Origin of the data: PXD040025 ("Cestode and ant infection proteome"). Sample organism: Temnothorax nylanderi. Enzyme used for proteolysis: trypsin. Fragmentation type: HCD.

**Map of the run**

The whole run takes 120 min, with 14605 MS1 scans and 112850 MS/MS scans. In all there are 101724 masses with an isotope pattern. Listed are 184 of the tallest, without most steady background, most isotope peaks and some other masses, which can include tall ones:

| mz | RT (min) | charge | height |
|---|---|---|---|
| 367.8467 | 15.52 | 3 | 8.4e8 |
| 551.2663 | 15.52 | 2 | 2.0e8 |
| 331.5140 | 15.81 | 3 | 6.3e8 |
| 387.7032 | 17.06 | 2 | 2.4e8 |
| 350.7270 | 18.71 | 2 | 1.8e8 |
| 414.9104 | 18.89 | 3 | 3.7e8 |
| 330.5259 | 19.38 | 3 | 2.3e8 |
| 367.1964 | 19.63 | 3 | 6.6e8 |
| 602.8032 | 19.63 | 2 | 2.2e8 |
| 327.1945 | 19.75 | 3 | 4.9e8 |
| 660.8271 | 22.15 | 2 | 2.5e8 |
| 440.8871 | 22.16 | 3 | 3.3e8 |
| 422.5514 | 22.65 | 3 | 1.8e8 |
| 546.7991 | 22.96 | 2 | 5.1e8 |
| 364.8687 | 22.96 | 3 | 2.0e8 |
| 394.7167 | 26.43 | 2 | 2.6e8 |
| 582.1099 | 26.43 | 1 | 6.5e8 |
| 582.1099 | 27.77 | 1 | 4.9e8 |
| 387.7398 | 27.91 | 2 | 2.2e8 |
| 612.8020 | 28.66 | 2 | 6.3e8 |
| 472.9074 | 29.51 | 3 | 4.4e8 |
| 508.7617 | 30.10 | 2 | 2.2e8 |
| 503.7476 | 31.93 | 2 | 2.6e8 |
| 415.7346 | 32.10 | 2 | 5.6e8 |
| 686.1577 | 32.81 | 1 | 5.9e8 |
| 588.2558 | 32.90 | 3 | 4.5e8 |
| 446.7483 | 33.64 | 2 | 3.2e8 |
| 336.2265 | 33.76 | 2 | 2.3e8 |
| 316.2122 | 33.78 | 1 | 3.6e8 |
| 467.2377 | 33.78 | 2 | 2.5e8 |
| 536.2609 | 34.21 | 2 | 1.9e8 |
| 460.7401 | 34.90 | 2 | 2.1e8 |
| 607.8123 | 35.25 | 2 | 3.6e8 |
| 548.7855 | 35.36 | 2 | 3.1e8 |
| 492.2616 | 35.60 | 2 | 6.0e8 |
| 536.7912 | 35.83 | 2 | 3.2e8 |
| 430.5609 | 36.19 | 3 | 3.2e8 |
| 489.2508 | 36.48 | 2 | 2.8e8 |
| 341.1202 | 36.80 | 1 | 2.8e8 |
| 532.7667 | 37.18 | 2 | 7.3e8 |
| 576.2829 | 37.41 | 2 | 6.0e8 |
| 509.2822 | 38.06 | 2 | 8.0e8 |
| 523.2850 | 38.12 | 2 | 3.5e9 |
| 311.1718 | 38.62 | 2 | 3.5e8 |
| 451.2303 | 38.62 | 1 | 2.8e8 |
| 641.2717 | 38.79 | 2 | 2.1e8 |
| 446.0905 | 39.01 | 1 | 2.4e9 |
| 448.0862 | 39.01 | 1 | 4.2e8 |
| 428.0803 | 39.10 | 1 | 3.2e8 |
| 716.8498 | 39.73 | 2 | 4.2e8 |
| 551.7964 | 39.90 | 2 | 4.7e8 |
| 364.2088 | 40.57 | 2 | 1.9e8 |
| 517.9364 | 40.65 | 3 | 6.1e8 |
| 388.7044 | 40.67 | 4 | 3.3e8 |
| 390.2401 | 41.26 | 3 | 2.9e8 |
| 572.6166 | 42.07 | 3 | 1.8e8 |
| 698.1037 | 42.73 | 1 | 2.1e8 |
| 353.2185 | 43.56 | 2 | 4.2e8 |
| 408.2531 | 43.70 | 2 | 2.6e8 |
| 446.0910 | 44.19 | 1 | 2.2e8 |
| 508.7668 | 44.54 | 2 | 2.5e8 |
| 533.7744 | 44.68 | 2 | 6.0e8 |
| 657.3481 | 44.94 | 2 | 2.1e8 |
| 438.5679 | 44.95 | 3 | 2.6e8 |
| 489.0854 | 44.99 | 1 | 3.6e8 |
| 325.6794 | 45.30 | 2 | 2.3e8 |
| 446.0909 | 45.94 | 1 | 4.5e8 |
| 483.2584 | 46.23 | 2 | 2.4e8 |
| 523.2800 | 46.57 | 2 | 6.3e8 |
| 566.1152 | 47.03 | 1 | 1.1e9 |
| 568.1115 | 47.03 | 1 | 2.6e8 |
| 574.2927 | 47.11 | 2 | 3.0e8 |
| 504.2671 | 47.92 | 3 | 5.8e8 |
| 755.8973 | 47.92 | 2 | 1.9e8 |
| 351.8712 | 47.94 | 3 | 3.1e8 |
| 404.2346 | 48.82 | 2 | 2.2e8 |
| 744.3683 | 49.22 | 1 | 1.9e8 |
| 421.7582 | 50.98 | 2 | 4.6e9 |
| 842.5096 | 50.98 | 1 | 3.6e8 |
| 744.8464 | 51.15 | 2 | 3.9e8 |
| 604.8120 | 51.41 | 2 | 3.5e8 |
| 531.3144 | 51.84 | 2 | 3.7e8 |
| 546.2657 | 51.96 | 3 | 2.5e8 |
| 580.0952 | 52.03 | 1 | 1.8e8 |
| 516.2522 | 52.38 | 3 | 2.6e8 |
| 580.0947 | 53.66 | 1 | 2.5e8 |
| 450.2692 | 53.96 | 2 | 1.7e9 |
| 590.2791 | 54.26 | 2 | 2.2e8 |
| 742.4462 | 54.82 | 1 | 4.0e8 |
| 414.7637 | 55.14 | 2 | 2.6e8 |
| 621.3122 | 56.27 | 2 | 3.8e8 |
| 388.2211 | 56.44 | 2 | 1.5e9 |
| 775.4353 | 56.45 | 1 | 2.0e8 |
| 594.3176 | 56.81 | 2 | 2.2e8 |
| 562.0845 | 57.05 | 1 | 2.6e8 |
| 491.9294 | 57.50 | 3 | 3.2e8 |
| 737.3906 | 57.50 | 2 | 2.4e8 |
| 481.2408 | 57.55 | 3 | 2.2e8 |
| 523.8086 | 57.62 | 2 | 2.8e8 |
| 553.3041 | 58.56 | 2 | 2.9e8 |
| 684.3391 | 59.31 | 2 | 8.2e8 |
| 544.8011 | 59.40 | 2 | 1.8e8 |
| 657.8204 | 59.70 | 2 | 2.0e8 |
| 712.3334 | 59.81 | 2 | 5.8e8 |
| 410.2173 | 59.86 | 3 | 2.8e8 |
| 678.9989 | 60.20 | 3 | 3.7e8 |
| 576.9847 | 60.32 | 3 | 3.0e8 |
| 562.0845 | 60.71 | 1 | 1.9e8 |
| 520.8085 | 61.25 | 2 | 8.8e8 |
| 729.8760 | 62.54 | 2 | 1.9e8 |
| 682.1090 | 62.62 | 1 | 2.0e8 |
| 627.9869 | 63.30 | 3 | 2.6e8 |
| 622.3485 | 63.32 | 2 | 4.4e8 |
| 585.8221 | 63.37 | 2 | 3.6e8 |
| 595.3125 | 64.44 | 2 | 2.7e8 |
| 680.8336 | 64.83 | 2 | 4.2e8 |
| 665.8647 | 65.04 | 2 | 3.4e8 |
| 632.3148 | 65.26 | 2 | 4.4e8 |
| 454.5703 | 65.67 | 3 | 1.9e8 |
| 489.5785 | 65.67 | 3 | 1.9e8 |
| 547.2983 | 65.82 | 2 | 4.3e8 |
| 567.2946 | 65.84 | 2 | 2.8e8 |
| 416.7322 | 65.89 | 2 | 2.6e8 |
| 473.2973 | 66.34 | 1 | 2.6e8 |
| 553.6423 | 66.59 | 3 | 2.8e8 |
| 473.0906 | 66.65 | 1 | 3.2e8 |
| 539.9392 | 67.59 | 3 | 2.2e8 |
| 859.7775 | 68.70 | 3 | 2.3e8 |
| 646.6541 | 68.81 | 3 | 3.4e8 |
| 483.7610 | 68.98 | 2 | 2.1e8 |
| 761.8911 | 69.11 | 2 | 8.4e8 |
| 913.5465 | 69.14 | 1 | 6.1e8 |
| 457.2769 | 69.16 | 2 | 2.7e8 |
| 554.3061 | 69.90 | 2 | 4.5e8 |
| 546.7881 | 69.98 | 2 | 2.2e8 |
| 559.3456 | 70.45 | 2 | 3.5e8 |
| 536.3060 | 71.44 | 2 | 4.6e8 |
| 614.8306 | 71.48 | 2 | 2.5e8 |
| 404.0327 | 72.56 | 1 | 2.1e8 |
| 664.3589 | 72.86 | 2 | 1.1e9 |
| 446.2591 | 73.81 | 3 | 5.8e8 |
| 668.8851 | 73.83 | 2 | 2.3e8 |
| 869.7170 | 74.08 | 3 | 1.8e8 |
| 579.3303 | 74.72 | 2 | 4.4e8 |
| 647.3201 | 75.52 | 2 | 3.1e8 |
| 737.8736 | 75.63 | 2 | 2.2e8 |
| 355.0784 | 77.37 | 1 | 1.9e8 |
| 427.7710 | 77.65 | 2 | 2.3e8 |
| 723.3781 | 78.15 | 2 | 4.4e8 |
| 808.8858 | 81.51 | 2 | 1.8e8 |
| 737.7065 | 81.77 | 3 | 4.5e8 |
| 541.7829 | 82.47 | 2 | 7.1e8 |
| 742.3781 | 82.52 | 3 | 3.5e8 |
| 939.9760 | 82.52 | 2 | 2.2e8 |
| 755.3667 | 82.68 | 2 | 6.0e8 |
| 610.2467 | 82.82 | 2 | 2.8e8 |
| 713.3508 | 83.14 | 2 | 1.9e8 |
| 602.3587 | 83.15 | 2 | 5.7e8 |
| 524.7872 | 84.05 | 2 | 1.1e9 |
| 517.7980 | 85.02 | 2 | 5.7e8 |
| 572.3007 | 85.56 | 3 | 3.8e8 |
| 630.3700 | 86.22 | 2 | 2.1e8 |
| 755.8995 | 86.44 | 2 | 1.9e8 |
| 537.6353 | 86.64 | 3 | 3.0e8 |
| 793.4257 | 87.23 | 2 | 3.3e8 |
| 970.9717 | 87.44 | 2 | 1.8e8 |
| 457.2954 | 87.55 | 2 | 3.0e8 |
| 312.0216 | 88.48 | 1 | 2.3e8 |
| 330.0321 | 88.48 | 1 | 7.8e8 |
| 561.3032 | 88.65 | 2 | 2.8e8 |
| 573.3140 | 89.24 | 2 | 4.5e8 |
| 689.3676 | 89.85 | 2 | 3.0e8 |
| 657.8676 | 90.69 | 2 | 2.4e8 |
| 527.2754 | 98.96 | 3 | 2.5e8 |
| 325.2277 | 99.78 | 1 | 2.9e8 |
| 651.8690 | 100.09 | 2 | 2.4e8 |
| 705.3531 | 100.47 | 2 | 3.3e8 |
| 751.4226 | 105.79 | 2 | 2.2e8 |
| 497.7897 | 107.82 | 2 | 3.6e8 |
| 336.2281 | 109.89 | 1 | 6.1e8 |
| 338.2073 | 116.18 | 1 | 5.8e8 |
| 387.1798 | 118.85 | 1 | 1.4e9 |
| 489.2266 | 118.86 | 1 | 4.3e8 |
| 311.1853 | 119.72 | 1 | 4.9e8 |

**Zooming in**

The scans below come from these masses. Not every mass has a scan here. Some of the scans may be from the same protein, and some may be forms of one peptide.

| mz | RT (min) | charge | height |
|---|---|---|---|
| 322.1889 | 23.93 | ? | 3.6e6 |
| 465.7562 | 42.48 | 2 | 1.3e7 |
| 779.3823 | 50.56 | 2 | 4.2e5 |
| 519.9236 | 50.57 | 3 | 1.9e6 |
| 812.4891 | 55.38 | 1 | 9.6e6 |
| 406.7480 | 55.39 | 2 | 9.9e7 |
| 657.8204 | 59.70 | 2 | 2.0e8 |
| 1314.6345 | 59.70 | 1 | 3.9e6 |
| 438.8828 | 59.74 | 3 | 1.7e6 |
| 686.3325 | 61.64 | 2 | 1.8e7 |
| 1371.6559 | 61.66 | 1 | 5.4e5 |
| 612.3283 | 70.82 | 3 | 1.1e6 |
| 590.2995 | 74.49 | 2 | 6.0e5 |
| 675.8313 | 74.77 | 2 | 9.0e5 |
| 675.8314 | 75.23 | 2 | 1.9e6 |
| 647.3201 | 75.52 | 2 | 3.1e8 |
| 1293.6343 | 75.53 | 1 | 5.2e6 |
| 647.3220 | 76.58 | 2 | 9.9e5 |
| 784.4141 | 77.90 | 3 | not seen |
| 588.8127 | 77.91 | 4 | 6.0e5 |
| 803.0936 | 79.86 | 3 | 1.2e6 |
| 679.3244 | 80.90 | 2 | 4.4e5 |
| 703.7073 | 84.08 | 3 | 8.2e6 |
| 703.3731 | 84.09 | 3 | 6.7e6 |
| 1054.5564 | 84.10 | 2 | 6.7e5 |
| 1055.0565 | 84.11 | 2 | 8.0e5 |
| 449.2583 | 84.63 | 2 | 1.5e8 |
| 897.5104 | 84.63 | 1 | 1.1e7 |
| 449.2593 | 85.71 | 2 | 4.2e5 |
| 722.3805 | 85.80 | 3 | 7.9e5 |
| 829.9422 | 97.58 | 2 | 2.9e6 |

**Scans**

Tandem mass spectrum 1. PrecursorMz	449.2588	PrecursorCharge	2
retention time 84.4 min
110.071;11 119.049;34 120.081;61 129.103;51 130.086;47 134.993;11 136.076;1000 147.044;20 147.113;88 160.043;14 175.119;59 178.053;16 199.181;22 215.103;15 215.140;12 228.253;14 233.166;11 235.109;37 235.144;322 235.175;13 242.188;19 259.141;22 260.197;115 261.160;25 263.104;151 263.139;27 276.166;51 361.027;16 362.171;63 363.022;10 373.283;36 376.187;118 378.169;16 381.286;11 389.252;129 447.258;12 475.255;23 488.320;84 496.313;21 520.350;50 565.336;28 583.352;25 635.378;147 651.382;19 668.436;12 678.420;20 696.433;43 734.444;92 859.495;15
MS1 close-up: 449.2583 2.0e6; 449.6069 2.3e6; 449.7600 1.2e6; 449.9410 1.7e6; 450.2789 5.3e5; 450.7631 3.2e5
Assignments: 136.076 is immonium Y | 235.144 is a2 | 263.104 is internal DF | 635.378 is y5 | 376.187 is internal DFL | 260.197 is y2 | 734.444 is y6 | 147.113 is y1 | 362.171 is internal VDF | 120.081 is immonium F | 129.103 is y1-H2O | 520.350 is y4 | 130.086 is y1-NH3 | 235.109 is internal DF-CO | 373.283 is y3 | 263.139 is b2 | 261.160 is internal FL | 475.255 is internal VDFL | 242.188 is y2-H2O | 378.169 is b3 | 215.103 is internal VD | 233.166 is internal FL-CO
Sequence: YVDFLLK (confidence 99%)

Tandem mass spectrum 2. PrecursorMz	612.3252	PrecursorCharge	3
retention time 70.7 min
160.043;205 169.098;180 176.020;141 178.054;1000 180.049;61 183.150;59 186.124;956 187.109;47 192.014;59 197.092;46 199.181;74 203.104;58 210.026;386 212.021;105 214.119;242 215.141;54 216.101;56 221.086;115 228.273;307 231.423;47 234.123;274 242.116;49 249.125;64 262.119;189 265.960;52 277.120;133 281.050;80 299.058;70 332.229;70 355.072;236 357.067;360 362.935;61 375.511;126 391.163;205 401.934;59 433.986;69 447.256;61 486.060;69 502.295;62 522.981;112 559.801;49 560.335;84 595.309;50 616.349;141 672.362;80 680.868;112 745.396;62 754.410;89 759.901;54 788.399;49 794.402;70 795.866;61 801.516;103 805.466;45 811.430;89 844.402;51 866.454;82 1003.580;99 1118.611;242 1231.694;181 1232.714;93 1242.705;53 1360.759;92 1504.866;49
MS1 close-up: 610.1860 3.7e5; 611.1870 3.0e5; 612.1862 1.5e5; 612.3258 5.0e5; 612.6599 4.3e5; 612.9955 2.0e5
Assignments: 186.124 is a2 | 214.119 is b2 | 1118.611 is y10 | 391.163 is internal NFE | 1231.694 is y11 | 616.349 is y11++ | 680.868 is y12++ | 801.516 is y7 | 1003.580 is y9 | 811.430 is y14++ | 754.410 is y13++ | 560.335 is y5 | 672.362 is y12-NH3++ | 332.229 is y3 | 745.396 is y13-H2O++ | 502.295 is y9++ | 447.256 is y4 | 559.801 is y10++ | 197.092 is b2-NH3
Sequence: NVNFEIDSDLKLDGKK (confidence 99%)

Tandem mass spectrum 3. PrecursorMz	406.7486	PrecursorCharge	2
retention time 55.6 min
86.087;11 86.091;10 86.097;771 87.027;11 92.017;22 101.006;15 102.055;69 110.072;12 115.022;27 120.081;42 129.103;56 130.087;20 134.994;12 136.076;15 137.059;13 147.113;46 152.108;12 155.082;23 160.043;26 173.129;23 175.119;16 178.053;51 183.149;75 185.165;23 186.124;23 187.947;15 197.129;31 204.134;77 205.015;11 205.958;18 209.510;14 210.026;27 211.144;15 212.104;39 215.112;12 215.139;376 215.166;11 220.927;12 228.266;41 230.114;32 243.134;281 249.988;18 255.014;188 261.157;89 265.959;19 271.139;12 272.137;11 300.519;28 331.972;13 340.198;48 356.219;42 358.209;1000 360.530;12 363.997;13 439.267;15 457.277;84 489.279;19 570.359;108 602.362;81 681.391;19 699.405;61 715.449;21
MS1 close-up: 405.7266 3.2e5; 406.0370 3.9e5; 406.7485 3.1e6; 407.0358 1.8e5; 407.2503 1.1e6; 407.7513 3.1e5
Assignments: 358.209 is y4 | 86.097 is immonium L/I | 215.139 is a2 | 243.134 is b2 | 570.359 is y6 | 261.157 is y3 | 457.277 is y5 | 204.134 is y2 | 102.055 is immonium E | 699.405 is y7 | 129.103 is y1-H2O | 340.198 is y4-H2O | 147.113 is y1 | 356.219 is b3 | 212.104 is internal PGG | 197.129 is internal VP | 155.082 is internal PG | 186.124 is y2-H2O | 130.087 is y1-NH3 | 681.391 is y7-H2O
Sequence: LELVPGGK (confidence 99%)

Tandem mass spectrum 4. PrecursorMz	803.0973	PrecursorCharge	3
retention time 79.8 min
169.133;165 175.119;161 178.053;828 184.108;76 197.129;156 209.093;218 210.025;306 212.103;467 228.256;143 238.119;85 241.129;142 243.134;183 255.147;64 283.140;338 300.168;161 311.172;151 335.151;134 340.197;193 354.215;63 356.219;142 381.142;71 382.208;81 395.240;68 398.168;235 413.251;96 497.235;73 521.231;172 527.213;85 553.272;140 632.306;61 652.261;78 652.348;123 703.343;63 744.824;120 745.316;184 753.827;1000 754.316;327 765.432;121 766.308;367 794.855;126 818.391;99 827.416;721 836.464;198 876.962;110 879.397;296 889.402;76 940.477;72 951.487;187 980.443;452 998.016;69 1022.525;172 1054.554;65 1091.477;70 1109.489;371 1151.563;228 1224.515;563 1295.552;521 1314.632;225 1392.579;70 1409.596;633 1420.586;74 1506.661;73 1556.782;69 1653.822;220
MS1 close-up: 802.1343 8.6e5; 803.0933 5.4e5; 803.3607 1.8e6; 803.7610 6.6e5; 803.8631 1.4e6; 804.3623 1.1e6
Assignments: 827.416 is y15++ | 212.103 is internal PGG | 283.140 is b2-NH3 | 1151.563 is y10 | 1314.632 is y11 | 1653.822 is y15 | 836.464 is y7 | 340.197 is internal PGGK | 951.487 is y8 | 1022.525 is y9 | 175.119 is y1 | 300.168 is b2 | 311.172 is internal VPGG | 356.219 is internal LEL | 553.272 is y4 | 652.348 is y5 | 765.432 is y6 | 876.962 is y16++ | 413.251 is b3 | 998.016 is y18++ | 1556.782 is y14 | 395.240 is b3-H2O | 1054.554 is y19++ | 632.306 is internal PGGKYE
Sequence: [Carbamidomethyl]-NKLELVPGGKYEADALVTYNR (confidence 65%); alternatively NK[Carbamidomethyl]LELVPGGKYEADALVTYNR (confidence 5%); alternatively anything else (confidence 30%)
Positional isomers that this scan does not fully resolve.

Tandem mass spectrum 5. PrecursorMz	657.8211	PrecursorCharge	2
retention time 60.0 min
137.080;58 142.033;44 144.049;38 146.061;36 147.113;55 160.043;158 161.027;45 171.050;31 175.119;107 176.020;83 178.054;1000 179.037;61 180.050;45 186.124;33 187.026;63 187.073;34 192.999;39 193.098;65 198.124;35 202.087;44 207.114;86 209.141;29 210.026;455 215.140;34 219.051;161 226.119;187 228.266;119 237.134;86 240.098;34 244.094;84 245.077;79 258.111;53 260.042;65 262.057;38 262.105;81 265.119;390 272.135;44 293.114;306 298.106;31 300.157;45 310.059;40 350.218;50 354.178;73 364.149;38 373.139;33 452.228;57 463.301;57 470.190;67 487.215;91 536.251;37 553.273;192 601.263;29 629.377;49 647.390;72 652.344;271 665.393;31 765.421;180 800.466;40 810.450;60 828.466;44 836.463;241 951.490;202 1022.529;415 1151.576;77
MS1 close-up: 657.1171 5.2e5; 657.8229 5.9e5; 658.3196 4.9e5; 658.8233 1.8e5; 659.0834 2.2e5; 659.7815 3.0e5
Assignments: 1022.529 is y9 | 265.119 is a2 | 293.114 is b2 | 652.344 is y5 | 836.463 is y7 | 951.490 is y8 | 553.273 is y4 | 765.421 is y6 | 175.119 is y1 | 1151.576 is y10 | 452.228 is y3 | 258.111 is internal ADA | 300.157 is internal DAL | 272.135 is y2-NH3 | 364.149 is b3 | 536.251 is y4-NH3
Sequence: YEADALVTYNR (confidence 99%)

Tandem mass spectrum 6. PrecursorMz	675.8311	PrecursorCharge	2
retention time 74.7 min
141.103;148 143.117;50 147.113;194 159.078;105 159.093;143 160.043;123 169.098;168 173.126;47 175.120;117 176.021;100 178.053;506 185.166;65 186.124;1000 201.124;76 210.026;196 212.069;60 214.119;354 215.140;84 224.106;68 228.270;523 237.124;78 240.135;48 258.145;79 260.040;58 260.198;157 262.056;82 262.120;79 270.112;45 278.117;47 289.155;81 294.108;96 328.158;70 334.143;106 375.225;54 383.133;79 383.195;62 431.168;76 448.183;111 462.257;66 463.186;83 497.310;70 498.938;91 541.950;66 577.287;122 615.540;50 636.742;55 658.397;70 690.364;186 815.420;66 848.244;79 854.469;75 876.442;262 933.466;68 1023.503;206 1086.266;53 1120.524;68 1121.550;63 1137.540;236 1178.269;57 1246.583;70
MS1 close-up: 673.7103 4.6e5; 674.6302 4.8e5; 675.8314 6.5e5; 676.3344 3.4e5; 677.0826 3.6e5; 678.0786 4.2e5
Assignments: 186.124 is a2 | 214.119 is b2 | 876.442 is y7 | 1137.540 is y9 | 1023.503 is y8 | 147.113 is y1 | 690.364 is y6 | 260.198 is y2 | 577.287 is y5 | 448.183 is internal NFE[Carbamidomethyl] | 1120.524 is y9-NH3 | 462.257 is y4 | 375.225 is y3
Sequence: NVNFE[Carbamidomethyl]IDSDLK (confidence 90%)

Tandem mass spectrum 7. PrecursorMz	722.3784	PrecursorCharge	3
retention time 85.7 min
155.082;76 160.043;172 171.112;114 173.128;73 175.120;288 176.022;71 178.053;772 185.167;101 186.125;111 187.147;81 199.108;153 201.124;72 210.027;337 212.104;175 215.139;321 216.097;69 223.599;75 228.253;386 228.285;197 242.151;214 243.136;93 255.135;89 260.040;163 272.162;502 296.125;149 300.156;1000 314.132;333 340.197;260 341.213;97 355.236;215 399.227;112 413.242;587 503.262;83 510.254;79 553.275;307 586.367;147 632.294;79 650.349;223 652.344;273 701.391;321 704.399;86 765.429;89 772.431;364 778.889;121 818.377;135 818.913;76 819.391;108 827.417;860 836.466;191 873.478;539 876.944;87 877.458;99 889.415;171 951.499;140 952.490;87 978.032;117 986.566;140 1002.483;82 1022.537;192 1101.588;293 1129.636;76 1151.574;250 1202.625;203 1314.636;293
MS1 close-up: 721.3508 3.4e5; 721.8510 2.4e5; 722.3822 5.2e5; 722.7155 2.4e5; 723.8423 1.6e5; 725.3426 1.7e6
Compared with scan 5, the neutral mass is about 850.49 Da heavier. Recurring here: that scan's y1, y4, y5, y6, y7, y8, y9 and y10.
Assignments: 300.156 is b2 | 827.417 is y15++ | 413.242 is b3 | 272.162 is a2 | 553.275 is y4 | 1314.636 is y11 | 175.120 is y1 | 652.344 is y5 | 340.197 is internal PGGK | 1151.574 is y10 | 1022.537 is y9 | 836.466 is y7 | 212.104 is internal PGG | 951.499 is y8 | 778.889 is y14++ | 171.112 is b1 | 399.227 is internal DALV | 765.429 is y6 | 876.944 is y16++ | 503.262 is internal PGGKY
Sequence: [Carbamidomethyl]-LELVPGGKYEADALVTYNR (confidence 85%); alternatively anything else (confidence 15%)

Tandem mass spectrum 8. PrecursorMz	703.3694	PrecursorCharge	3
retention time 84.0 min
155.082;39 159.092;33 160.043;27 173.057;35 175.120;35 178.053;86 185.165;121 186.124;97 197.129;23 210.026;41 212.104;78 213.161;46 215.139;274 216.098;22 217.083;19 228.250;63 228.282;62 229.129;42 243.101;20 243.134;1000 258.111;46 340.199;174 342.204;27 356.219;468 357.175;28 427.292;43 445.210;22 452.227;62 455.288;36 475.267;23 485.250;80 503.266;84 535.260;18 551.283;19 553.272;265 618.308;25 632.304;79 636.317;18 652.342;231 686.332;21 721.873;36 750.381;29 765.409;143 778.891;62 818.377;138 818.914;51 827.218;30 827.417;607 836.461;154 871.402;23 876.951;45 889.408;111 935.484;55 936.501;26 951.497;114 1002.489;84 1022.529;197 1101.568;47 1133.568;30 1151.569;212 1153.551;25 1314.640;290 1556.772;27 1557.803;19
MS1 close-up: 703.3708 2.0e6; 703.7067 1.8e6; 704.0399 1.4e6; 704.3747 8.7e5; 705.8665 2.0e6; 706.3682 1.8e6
Compared with scan 7, this peptide measures about 57.03 Da lighter. Recurring here: scan 7's y7, y8, y9, y10, y11, y14++, y15++ and y16++. Shifted by that mass: scan 7's b2 to 243.134, b3 to 356.219.
Assignments: 243.134 is b2 | 827.417 is y15++ | 356.219 is b3 | 1314.640 is y11 | 215.139 is a2 | 553.272 is y4 | 652.342 is y5 | 1151.569 is y10 | 1022.529 is y9 | 340.199 is internal PGGK | 836.461 is y7 | 185.165 is internal LV-CO | 951.497 is y8 | 186.124 is internal GK | 503.266 is internal PGGKY | 632.304 is internal PGGKYE | 212.104 is internal PGG | 452.227 is y3 | 778.891 is y14++ | 258.111 is internal ADA | 213.161 is internal LV | 876.951 is y16++ | 427.292 is a4 | 155.082 is internal PG | 455.288 is b4 | 721.873 is y12++ | 175.120 is y1 | 1133.568 is y10-H2O | 750.381 is y13++ | 342.204 is internal ELV | 1556.772 is y14 | 197.129 is internal VP | 535.260 is y4-H2O
Sequence: LELVPGGKYEADALVTYNR (confidence 90%)

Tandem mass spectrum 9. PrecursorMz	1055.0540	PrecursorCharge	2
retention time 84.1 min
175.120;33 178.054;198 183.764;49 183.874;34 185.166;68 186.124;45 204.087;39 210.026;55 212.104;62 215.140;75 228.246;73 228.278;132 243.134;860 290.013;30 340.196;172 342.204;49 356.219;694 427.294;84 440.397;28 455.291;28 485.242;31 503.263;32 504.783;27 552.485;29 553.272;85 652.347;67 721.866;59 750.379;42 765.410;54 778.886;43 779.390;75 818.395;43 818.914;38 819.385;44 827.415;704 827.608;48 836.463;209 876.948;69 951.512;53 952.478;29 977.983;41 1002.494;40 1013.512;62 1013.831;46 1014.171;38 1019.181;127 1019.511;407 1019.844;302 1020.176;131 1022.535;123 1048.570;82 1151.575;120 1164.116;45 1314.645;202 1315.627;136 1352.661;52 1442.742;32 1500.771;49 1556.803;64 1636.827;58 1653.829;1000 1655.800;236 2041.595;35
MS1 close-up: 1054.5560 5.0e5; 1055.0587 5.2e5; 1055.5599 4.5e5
Assignments: 1653.829 is y15 | 243.134 is b2 | 827.415 is y15++ | 356.219 is b3 | 836.463 is y7 | 1314.645 is y11 | 340.196 is internal PGGK | 1022.535 is y9 | 1151.575 is y10 | 553.272 is y4 | 427.294 is a4 | 215.140 is a2 | 779.390 is y14++ iso1 | 876.948 is y16++ | 652.347 is y5 | 212.104 is internal PGG | 721.866 is y12++ | 1636.827 is y15-NH3 | 765.410 is y6 | 342.204 is internal ELV | 186.124 is internal GK | 778.886 is y14++ | 818.395 is y15-H2O++ | 750.379 is y13++ | 818.914 is y15-NH3++ | 175.120 is y1 | 1442.742 is y12 | 503.263 is y9-NH3++ | 455.291 is b4
Sequence: LELVPGGKYEADALVTYNR picked at isotope +1 (confidence 99%)

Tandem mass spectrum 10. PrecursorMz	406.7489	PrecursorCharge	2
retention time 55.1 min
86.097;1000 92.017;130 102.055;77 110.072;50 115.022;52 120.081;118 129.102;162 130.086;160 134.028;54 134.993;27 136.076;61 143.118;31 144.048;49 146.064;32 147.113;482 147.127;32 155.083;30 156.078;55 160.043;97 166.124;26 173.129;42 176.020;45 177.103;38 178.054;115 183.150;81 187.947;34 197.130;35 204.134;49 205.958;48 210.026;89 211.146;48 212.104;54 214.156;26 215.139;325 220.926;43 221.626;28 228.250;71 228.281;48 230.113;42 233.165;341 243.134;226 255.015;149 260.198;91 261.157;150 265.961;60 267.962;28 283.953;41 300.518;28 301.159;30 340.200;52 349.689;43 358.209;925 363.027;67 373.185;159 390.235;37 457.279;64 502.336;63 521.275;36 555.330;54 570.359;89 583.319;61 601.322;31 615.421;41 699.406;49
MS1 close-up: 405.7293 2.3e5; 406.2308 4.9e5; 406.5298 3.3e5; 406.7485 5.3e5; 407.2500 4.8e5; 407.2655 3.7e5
The same precursor as scan 3. Recurring here: scan 3's b2, y1, y2, y3, y4, y5, y6 and y7.
Assignments: 86.097 is immonium L/I | 358.209 is y4 | 147.113 is y1 | 215.139 is a2 | 243.134 is b2 | 129.102 is y1-H2O | 130.086 is y1-NH3 | 261.157 is y3 | 570.359 is y6 | 102.055 is immonium E | 457.279 is y5 | 212.104 is internal PGG | 340.200 is y4-H2O | 204.134 is y2 | 699.406 is y7 | 197.130 is internal VP | 155.083 is internal PG
Sequence: LELVPGGK (confidence 99%)

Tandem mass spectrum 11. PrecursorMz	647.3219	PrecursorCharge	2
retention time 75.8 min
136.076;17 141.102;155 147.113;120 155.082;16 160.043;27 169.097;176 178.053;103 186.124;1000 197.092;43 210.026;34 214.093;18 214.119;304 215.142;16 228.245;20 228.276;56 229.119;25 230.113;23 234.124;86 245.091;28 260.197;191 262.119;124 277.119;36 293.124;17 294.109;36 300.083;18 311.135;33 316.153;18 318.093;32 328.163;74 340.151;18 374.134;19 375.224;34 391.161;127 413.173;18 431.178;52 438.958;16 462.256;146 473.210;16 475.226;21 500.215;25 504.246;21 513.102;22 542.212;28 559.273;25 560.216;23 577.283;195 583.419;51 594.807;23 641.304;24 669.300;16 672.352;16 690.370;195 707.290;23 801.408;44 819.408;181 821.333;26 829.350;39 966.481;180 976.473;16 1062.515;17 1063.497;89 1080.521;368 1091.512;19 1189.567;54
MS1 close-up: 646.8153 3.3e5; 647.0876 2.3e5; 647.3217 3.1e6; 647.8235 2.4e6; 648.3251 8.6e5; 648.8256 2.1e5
Against scan 6, the neutral mass is about 57.02 Da lighter. Shared peaks include scan 6's b2, y1, y2, y3, y4, y5 and y6. Moved by the same mass: that scan's y7 to 819.408, y8 to 966.481, y9 to 1080.521.
Assignments: 186.124 is a2 | 1080.521 is y9 | 214.119 is b2 | 577.283 is y5 | 690.370 is y6 | 260.197 is y2 | 819.408 is y7 | 966.481 is y8 | 462.256 is y4 | 391.161 is internal NFE | 262.119 is internal NF | 147.113 is y1 | 1063.497 is y9-NH3 | 234.124 is internal NF-CO | 328.163 is b3 | 431.178 is internal IDSD | 197.092 is b2-NH3 | 277.119 is internal FE | 375.224 is y3 | 311.135 is b3-NH3 | 318.093 is internal DSD | 559.273 is y5-H2O | 229.119 is internal ID | 504.246 is internal NFEI | 475.226 is b4 | 300.083 is internal DSD-H2O | 316.153 is internal IDS | 1062.515 is y9-H2O | 672.352 is y6-H2O
Sequence: NVNFEIDSDLK (confidence 99%)

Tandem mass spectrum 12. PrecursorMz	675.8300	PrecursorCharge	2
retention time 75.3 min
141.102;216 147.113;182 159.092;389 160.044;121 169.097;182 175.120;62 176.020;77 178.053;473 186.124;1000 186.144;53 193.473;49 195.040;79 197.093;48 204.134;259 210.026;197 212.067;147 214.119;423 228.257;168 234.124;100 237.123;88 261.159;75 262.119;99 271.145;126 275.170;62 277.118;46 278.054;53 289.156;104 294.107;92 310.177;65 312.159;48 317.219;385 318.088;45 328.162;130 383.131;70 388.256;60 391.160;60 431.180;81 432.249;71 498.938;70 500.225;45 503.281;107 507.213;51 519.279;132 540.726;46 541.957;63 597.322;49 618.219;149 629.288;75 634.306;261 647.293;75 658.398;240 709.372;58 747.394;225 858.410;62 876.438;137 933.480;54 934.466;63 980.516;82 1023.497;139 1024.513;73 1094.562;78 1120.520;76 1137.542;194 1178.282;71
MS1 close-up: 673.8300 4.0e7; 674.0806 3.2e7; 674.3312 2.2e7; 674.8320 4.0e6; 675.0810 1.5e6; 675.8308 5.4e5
Same precursor as scan 6. A modification may sit on another residue here, which would move the fragments between the two sites. The peaks in common include scan 6's b2, y7, y8 and y9.
Assignments: 186.124 is a2 | 214.119 is b2 | 317.219 is y2 | 634.306 is y5 | 204.134 is y1 | 747.394 is y6 | 1137.542 is y9 | 1023.497 is y8 | 876.438 is y7 | 519.279 is y4 | 328.162 is b3 | 234.124 is internal NF-CO | 262.119 is internal NF | 431.180 is internal IDSD | 1120.520 is y9-NH3 | 432.249 is y3 | 858.410 is y7-H2O | 391.160 is internal NFE | 197.093 is b2-NH3 | 277.118 is internal FE
Sequence: NVNFEIDSDLK[Carbamidomethyl] (confidence 75%); alternatively anything else (confidence 25%)

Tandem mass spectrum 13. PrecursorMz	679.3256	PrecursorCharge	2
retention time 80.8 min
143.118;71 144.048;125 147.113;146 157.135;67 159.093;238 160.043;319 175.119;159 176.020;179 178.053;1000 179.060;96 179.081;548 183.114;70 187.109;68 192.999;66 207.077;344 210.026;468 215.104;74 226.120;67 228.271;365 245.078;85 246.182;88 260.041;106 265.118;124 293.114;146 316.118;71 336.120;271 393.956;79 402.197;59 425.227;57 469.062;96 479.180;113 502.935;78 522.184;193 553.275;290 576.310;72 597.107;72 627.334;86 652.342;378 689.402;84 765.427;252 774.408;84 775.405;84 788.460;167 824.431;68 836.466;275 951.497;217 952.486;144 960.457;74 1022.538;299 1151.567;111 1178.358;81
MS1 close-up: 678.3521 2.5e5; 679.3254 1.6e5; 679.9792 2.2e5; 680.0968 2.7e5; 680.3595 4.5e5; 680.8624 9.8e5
Against scan 5, the neutral mass is about 43.01 Da heavier. The peaks in common include that scan's y1, y4, y5, y6, y7, y8, y9 and y10. Moved by the same mass: scan 5's b2 to 336.120.
Assignments: 179.081 is a1 | 652.342 is y5 | 207.077 is b1 | 1022.538 is y9 | 553.275 is y4 | 836.466 is y7 | 336.120 is b2 | 765.427 is y6 | 951.497 is y8 | 522.184 is b4 | 175.119 is y1 | 1151.567 is y10
Sequence: [Carbamyl]-YEADALVTYNR (confidence 90%)

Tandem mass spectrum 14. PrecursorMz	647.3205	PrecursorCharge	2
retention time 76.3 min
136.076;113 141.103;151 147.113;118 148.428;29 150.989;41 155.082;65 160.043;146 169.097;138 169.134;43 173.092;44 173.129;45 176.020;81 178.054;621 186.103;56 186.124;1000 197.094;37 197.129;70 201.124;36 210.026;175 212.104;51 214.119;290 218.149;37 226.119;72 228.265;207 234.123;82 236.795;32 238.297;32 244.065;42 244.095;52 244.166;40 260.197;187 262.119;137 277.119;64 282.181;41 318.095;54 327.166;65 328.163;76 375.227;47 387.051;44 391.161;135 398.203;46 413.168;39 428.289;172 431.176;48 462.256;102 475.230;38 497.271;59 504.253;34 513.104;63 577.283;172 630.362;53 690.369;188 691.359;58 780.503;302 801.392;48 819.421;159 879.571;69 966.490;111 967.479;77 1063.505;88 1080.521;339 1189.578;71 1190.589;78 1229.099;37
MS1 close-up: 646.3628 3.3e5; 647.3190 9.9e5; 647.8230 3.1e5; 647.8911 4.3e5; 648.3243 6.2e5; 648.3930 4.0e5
The same precursor as scan 11. Recurring here: that scan's y2, y3, y4, y5, y6, y7, y8 and y9.
Assignments: 186.124 is a2 | 1080.521 is y9 | 214.119 is b2 | 690.369 is y6 | 260.197 is y2 | 577.283 is y5 | 819.421 is y7 | 262.119 is internal NF | 391.161 is internal NFE | 147.113 is y1 | 966.490 is y8 | 462.256 is y4 | 1063.505 is y9-NH3 | 234.123 is internal NF-CO | 328.163 is b3 | 277.119 is internal FE | 318.095 is internal DSD | 801.392 is y7-H2O | 431.176 is internal IDSD | 375.227 is y3 | 475.230 is b4 | 197.094 is b2-NH3
Sequence: NVNFEIDSDLK (confidence 99%)

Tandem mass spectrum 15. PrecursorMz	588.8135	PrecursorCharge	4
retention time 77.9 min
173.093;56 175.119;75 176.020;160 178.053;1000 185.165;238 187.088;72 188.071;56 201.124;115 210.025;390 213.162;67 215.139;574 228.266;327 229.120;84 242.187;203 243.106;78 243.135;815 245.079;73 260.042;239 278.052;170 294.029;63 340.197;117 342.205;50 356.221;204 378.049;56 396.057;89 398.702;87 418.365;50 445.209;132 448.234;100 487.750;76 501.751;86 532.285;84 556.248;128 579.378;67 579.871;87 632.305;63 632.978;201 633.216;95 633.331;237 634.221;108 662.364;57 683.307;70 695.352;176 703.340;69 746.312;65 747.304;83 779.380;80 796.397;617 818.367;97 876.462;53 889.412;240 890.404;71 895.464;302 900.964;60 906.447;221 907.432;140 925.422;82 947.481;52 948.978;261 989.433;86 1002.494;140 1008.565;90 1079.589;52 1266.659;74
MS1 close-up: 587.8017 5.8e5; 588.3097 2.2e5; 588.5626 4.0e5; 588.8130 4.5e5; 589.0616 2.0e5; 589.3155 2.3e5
Assignments: 243.135 is b2 | 796.397 is y6 | 215.139 is a2 | 895.464 is y7 | 948.978 is y17++ | 633.331 is y11++ | 356.221 is b3 | 695.352 is y5 | 340.197 is internal PGGK | 448.234 is y7++ | 398.702 is y6++ | 532.285 is y4 | 779.380 is y13++ | 632.305 is internal PGGKYE | 1079.589 is y9 | 342.205 is internal ELV
Sequence: LELVPGGKYEADALVTYNRDK picked at isotope +1 (confidence 99%)

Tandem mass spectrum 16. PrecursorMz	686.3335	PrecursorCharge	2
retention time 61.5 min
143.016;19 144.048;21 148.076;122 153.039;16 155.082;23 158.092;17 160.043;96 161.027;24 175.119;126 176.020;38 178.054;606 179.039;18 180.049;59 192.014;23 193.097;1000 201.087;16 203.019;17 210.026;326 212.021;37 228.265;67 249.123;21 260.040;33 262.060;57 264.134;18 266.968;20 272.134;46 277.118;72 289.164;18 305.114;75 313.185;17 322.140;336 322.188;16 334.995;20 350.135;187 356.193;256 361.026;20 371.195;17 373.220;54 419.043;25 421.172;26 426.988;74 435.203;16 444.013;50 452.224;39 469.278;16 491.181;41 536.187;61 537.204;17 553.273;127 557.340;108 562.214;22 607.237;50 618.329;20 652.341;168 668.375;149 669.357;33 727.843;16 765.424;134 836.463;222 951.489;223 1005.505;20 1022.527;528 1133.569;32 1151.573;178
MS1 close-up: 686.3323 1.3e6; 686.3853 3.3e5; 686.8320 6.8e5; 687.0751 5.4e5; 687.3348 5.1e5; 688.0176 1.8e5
Against scan 5, the neutral mass is about 57.02 Da heavier. The peaks in common include that scan's y3, y4, y5, y6, y7, y8, y9 and y10. Moved by the same mass: scan 5's b2 to 350.135, b3 to 421.172.
Assignments: 193.097 is a1 | 1022.527 is y9 | 322.140 is a2 | 951.489 is y8 | 836.463 is y7 | 350.135 is b2 | 1151.573 is y10 | 652.341 is y5 | 765.424 is y6 | 553.273 is y4 | 175.119 is y1 | 607.237 is b5 | 272.134 is y2-NH3 | 452.224 is y3 | 1133.569 is y10-H2O | 421.172 is b3 | 1005.505 is y9-NH3 | 289.164 is y2 | 158.092 is y1-NH3 | 371.195 is internal ADAL | 435.203 is y3-NH3 | 201.087 is internal EA
Sequence: [Carbamidomethyl]-YEADALVTYNR (confidence 85%); alternatively anything else (confidence 15%)

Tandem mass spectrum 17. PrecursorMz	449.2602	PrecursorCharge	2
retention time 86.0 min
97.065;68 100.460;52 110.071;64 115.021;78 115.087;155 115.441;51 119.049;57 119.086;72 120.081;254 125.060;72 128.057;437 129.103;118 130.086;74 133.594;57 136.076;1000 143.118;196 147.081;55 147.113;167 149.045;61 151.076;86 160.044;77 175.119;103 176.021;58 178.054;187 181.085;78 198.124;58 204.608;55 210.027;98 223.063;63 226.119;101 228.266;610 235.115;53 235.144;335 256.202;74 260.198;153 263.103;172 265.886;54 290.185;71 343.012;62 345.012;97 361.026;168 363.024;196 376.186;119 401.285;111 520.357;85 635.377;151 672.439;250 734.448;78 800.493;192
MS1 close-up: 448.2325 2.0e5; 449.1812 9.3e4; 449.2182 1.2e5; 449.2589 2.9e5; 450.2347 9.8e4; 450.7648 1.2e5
Same precursor as scan 1, but 2 min later. The peaks in common include that scan's y1, y2, y5 and y6.
Assignments: 136.076 is immonium Y | 235.144 is a2 | 120.081 is immonium F | 147.113 is y1 | 260.198 is y2 | 635.377 is y5 | 376.186 is internal DFL | 129.103 is y1-H2O | 734.448 is y6 | 130.086 is y1-NH3
Sequence: YVDFLLK (confidence 99%)

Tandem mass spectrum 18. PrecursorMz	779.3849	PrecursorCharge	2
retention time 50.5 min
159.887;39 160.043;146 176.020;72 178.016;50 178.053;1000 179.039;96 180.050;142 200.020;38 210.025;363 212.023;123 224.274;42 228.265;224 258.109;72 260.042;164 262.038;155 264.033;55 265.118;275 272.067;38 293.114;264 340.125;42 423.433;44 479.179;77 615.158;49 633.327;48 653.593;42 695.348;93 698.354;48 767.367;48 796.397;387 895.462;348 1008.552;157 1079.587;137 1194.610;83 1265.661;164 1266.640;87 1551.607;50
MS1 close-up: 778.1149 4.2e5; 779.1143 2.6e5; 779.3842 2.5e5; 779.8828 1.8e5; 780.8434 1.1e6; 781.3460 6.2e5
Compared with scan 5, the neutral mass is about 243.13 Da heavier. Shared peaks include scan 5's b2. Moved by the same mass: that scan's y3 to 695.348 (y5 here), y4 to 796.397 (y6 here), y5 to 895.462 (y7 here), y6 to 1008.552 (y8 here), y7 to 1079.587 (y9 here).
Assignments: 796.397 is y6 | 895.462 is y7 | 265.118 is a2 | 293.114 is b2 | 1265.661 is y11 | 1008.552 is y8 | 1079.587 is y9 | 695.348 is y5 | 1194.610 is y10 | 479.179 is b4 | 258.109 is internal ADA | 633.327 is y11++
Sequence: YEADALVTYNRDK (confidence 99%)

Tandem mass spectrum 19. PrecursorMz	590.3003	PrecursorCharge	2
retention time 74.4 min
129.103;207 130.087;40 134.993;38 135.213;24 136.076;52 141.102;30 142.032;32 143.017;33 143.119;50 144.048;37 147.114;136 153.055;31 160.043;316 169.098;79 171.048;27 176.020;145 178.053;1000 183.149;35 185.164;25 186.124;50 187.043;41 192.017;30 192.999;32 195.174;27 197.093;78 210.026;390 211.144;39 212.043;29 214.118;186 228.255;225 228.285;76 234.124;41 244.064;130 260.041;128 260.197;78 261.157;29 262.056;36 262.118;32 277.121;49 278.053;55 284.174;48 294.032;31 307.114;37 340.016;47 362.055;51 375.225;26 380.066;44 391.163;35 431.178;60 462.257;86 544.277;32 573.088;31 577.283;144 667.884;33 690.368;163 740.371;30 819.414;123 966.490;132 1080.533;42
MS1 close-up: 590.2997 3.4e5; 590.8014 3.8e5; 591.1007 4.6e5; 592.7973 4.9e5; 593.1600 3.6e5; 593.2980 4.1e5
Compared with scan 14, the neutral mass is about 114.04 Da lighter. Shared peaks include scan 14's y2, y3, y4, y5, y6, y7, y8 and y9. Shifted by that mass: scan 14's b3 to 214.118 (b2 here).
Assignments: 129.103 is y1-H2O | 214.118 is b2 | 690.368 is y6 | 577.283 is y5 | 147.114 is y1 | 966.490 is y8 | 819.414 is y7 | 462.257 is y4 | 197.093 is b2-NH3 | 260.197 is y2 | 431.178 is internal IDSD | 186.124 is a2 | 1080.533 is y9 | 130.087 is y1-NH3 | 391.163 is internal NFE | 375.225 is y3
Sequence: VNFEIDSDLK (confidence 99%)

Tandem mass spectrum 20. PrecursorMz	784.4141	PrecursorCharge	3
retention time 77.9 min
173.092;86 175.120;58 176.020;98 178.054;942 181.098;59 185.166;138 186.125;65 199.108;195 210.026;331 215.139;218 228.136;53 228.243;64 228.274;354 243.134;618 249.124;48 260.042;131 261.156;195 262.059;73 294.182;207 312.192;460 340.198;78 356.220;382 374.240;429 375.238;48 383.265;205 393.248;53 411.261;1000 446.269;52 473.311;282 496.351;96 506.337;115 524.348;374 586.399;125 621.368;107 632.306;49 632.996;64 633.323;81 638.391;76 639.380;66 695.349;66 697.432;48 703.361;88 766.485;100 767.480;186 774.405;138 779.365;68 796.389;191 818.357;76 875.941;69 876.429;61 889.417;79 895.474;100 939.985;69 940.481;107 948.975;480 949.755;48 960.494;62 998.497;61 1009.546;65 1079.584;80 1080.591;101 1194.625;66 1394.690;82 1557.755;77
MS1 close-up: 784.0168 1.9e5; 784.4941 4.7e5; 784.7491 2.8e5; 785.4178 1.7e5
Compared with scan 8, this peptide measures about 243.13 Da heavier. Shared peaks include that scan's b2 and b3. Moved by the same mass: scan 8's y3 to 695.349 (y5 here), y4 to 796.389 (y6 here), y5 to 895.474 (y7 here), y7 to 1079.584 (y9 here), y8 to 1194.625 (y10 here).
Assignments: 243.134 is b2 | 948.975 is y17++ | 356.220 is b3 | 215.139 is a2 | 796.389 is y6 | 940.481 is y17-NH3++ | 1080.591 is y9 iso1 | 895.474 is y7 | 1394.690 is y12 | 633.323 is y11++ | 1079.584 is y9 | 340.198 is internal PGGK | 1557.755 is y13 | 939.985 is y17-H2O++ | 779.365 is y6-NH3 | 1194.625 is y10 | 695.349 is y5 | 998.497 is y18++ | 632.306 is internal PGGKYE
Sequence: LELVPGGKYEADALVTYNRDK (confidence 99%)

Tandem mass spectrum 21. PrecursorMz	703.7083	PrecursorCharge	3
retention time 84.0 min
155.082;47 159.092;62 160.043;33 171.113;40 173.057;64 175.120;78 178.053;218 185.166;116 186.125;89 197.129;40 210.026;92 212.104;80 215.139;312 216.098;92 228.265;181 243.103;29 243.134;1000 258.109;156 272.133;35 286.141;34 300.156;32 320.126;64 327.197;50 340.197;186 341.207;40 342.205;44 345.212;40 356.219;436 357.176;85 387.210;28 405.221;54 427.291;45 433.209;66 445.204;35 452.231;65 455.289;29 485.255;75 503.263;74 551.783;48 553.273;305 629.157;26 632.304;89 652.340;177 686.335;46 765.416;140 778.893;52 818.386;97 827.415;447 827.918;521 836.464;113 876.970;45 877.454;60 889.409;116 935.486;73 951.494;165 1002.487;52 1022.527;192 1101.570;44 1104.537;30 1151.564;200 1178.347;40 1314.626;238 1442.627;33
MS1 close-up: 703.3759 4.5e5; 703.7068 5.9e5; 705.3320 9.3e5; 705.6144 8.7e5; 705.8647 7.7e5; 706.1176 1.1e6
Assignments: 243.134 is b2 | 827.918 is y15++ iso1 | 827.415 is y15++ | 356.219 is b3 | 215.139 is a2 | 553.273 is y4 | 1314.626 is y11 | 1151.564 is y10 | 1022.527 is y9 | 340.197 is internal PGGK | 652.340 is y5 | 951.494 is y8 | 258.109 is internal ADA | 765.416 is y6 | 836.464 is y7 | 186.125 is internal GK | 632.304 is internal PGGKYE | 212.104 is internal PGG | 175.120 is y1 | 503.263 is y9-NH3++ | 452.231 is y3 | 778.893 is y14++ | 155.082 is internal PG | 427.291 is a4 | 342.205 is internal ELV | 197.129 is internal VP | 272.133 is y2-NH3 | 300.156 is internal DAL | 455.289 is b4
Sequence: LELVPGGKYEADALVTYNR picked at isotope +1 (confidence 99%)

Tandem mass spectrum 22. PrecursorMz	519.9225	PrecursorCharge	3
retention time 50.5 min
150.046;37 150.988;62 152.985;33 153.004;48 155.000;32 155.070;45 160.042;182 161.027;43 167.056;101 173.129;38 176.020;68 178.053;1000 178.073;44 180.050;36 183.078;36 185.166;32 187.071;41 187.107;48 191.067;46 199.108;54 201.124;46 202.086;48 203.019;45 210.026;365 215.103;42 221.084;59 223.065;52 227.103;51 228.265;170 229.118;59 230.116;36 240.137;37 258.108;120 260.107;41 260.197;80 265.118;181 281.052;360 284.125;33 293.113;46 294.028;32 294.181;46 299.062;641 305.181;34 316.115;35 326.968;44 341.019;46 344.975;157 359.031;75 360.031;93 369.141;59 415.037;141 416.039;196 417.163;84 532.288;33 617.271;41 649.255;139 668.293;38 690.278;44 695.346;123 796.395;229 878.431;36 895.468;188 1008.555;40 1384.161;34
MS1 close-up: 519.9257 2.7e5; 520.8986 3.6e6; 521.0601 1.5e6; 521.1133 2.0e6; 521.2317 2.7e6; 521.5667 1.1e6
The same neutral mass as scan 18, at another charge and at about the same time. Recurring here: scan 18's b2, y5, y6, y7 and y8.
Assignments: 796.395 is y6 | 895.468 is y7 | 265.118 is a2 | 695.346 is y5 | 293.113 is b2 | 1008.555 is y8 | 878.431 is y7-NH3 | 532.288 is y4
Sequence: YEADALVTYNRDK (confidence 90%)

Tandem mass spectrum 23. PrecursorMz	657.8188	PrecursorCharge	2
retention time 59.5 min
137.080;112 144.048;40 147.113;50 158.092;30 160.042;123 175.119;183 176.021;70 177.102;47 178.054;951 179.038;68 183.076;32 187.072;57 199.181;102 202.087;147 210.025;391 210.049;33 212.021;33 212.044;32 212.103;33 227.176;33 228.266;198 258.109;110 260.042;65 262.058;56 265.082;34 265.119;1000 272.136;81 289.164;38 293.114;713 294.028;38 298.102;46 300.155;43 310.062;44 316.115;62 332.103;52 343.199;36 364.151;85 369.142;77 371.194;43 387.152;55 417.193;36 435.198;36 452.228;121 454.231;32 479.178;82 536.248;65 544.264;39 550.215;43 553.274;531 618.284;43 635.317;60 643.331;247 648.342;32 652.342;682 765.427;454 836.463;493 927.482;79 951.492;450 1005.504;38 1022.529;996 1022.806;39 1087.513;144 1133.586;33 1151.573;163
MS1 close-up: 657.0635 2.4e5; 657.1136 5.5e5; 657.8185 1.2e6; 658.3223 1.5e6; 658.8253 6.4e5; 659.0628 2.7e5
The same precursor as scan 5. The peaks in common include scan 5's y3, y4, y5, y6, y7, y8, y9 and y10.
Assignments: 265.119 is a2 | 1022.529 is y9 | 293.114 is b2 | 652.342 is y5 | 553.274 is y4 | 836.463 is y7 | 765.427 is y6 | 951.492 is y8 | 175.119 is y1 | 1151.573 is y10 | 452.228 is y3 | 258.109 is internal ADA | 364.151 is b3 | 479.178 is b4 | 272.136 is y2-NH3 | 536.248 is y4-NH3 | 316.115 is internal EAD | 635.317 is y5-NH3 | 187.072 is internal AD | 387.152 is internal EADA | 298.102 is internal EAD-H2O | 371.194 is internal ADAL | 300.155 is internal DAL | 550.215 is b5 | 1005.504 is y9-NH3 | 289.164 is y2 | 435.198 is y3-NH3 | 158.092 is y1-NH3
Sequence: YEADALVTYNR (confidence 99%)

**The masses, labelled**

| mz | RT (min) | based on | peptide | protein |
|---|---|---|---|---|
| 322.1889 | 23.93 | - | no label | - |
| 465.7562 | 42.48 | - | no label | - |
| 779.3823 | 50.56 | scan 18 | YEADALVTYNRDK | Apolipophorins (A0A4S2KSG0) |
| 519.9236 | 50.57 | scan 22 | YEADALVTYNRDK | Apolipophorins (A0A4S2KSG0) |
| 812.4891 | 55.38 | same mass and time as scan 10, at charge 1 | LELVPGGK | Apolipophorins (A0A4S2KSG0) |
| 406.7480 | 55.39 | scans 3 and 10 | LELVPGGK | Apolipophorins (A0A4S2KSG0) |
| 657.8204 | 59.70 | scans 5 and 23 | YEADALVTYNR | Apolipophorins (A0A4S2KSG0) |
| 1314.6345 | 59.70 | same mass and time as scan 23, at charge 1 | YEADALVTYNR | Apolipophorins (A0A4S2KSG0) |
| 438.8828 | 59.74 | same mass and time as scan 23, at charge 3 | YEADALVTYNR | Apolipophorins (A0A4S2KSG0) |
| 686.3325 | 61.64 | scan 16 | [Carbamidomethyl]-YEADALVTYNR | Apolipophorins (A0A4S2KSG0) |
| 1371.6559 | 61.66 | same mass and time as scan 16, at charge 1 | [Carbamidomethyl]-YEADALVTYNR | Apolipophorins (A0A4S2KSG0) |
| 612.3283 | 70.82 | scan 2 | NVNFEIDSDLKLDGKK | Apolipophorins (A0A4S2KSG0) |
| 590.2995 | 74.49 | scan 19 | VNFEIDSDLK | Apolipophorins (A0A4S2KSG0) |
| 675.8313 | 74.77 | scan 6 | NVNFE[Carbamidomethyl]IDSDLK | Apolipophorins (A0A4S2KSG0) |
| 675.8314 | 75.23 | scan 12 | NVNFEIDSDLK[Carbamidomethyl] (uncertain) | Apolipophorins (A0A4S2KSG0), if the peptide is right |
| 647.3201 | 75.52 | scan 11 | NVNFEIDSDLK | Apolipophorins (A0A4S2KSG0) |
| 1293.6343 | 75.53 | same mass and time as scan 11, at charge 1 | NVNFEIDSDLK | Apolipophorins (A0A4S2KSG0) |
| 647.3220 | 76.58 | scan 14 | NVNFEIDSDLK | Apolipophorins (A0A4S2KSG0) |
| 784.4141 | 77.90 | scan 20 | LELVPGGKYEADALVTYNRDK | Apolipophorins (A0A4S2KSG0) |
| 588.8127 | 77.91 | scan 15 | LELVPGGKYEADALVTYNRDK picked at isotope +1 | Apolipophorins (A0A4S2KSG0) |
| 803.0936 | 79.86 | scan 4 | [Carbamidomethyl]-NKLELVPGGKYEADALVTYNR (uncertain) | Apolipophorins (A0A4S2KSG0), if the peptide is right |
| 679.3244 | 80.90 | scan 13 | [Carbamyl]-YEADALVTYNR | Apolipophorins (A0A4S2KSG0) |
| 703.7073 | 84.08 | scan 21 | LELVPGGKYEADALVTYNR picked at isotope +1 | Apolipophorins (A0A4S2KSG0) |
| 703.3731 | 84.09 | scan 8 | LELVPGGKYEADALVTYNR | Apolipophorins (A0A4S2KSG0) |
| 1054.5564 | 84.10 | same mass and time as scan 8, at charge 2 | LELVPGGKYEADALVTYNR | Apolipophorins (A0A4S2KSG0) |
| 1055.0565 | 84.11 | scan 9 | LELVPGGKYEADALVTYNR picked at isotope +1 | Apolipophorins (A0A4S2KSG0) |
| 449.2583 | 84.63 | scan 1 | YVDFLLK | Apolipophorins (A0A4S2KSG0) |
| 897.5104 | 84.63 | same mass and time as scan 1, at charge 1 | YVDFLLK | Apolipophorins (A0A4S2KSG0) |
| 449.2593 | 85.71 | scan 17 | YVDFLLK | Apolipophorins (A0A4S2KSG0) |
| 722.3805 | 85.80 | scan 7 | [Carbamidomethyl]-LELVPGGKYEADALVTYNR | Apolipophorins (A0A4S2KSG0) |
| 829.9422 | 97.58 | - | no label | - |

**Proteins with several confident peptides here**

- Scans 1, 2, 3, 5, 6, 7, 8, 9, 10, 11, 13, 14, 15, 16, 17, 18, 19, 20, 21, 22 and 23: 9 peptides of Apolipophorins (DBV15_00558, A0A4S2KSG0, Temnothorax longispinosus). These scans cover residues 1395-1415, 1419-1434 and 1462-1468 of its 3437 residues. Scans 4 and 12 may belong here too.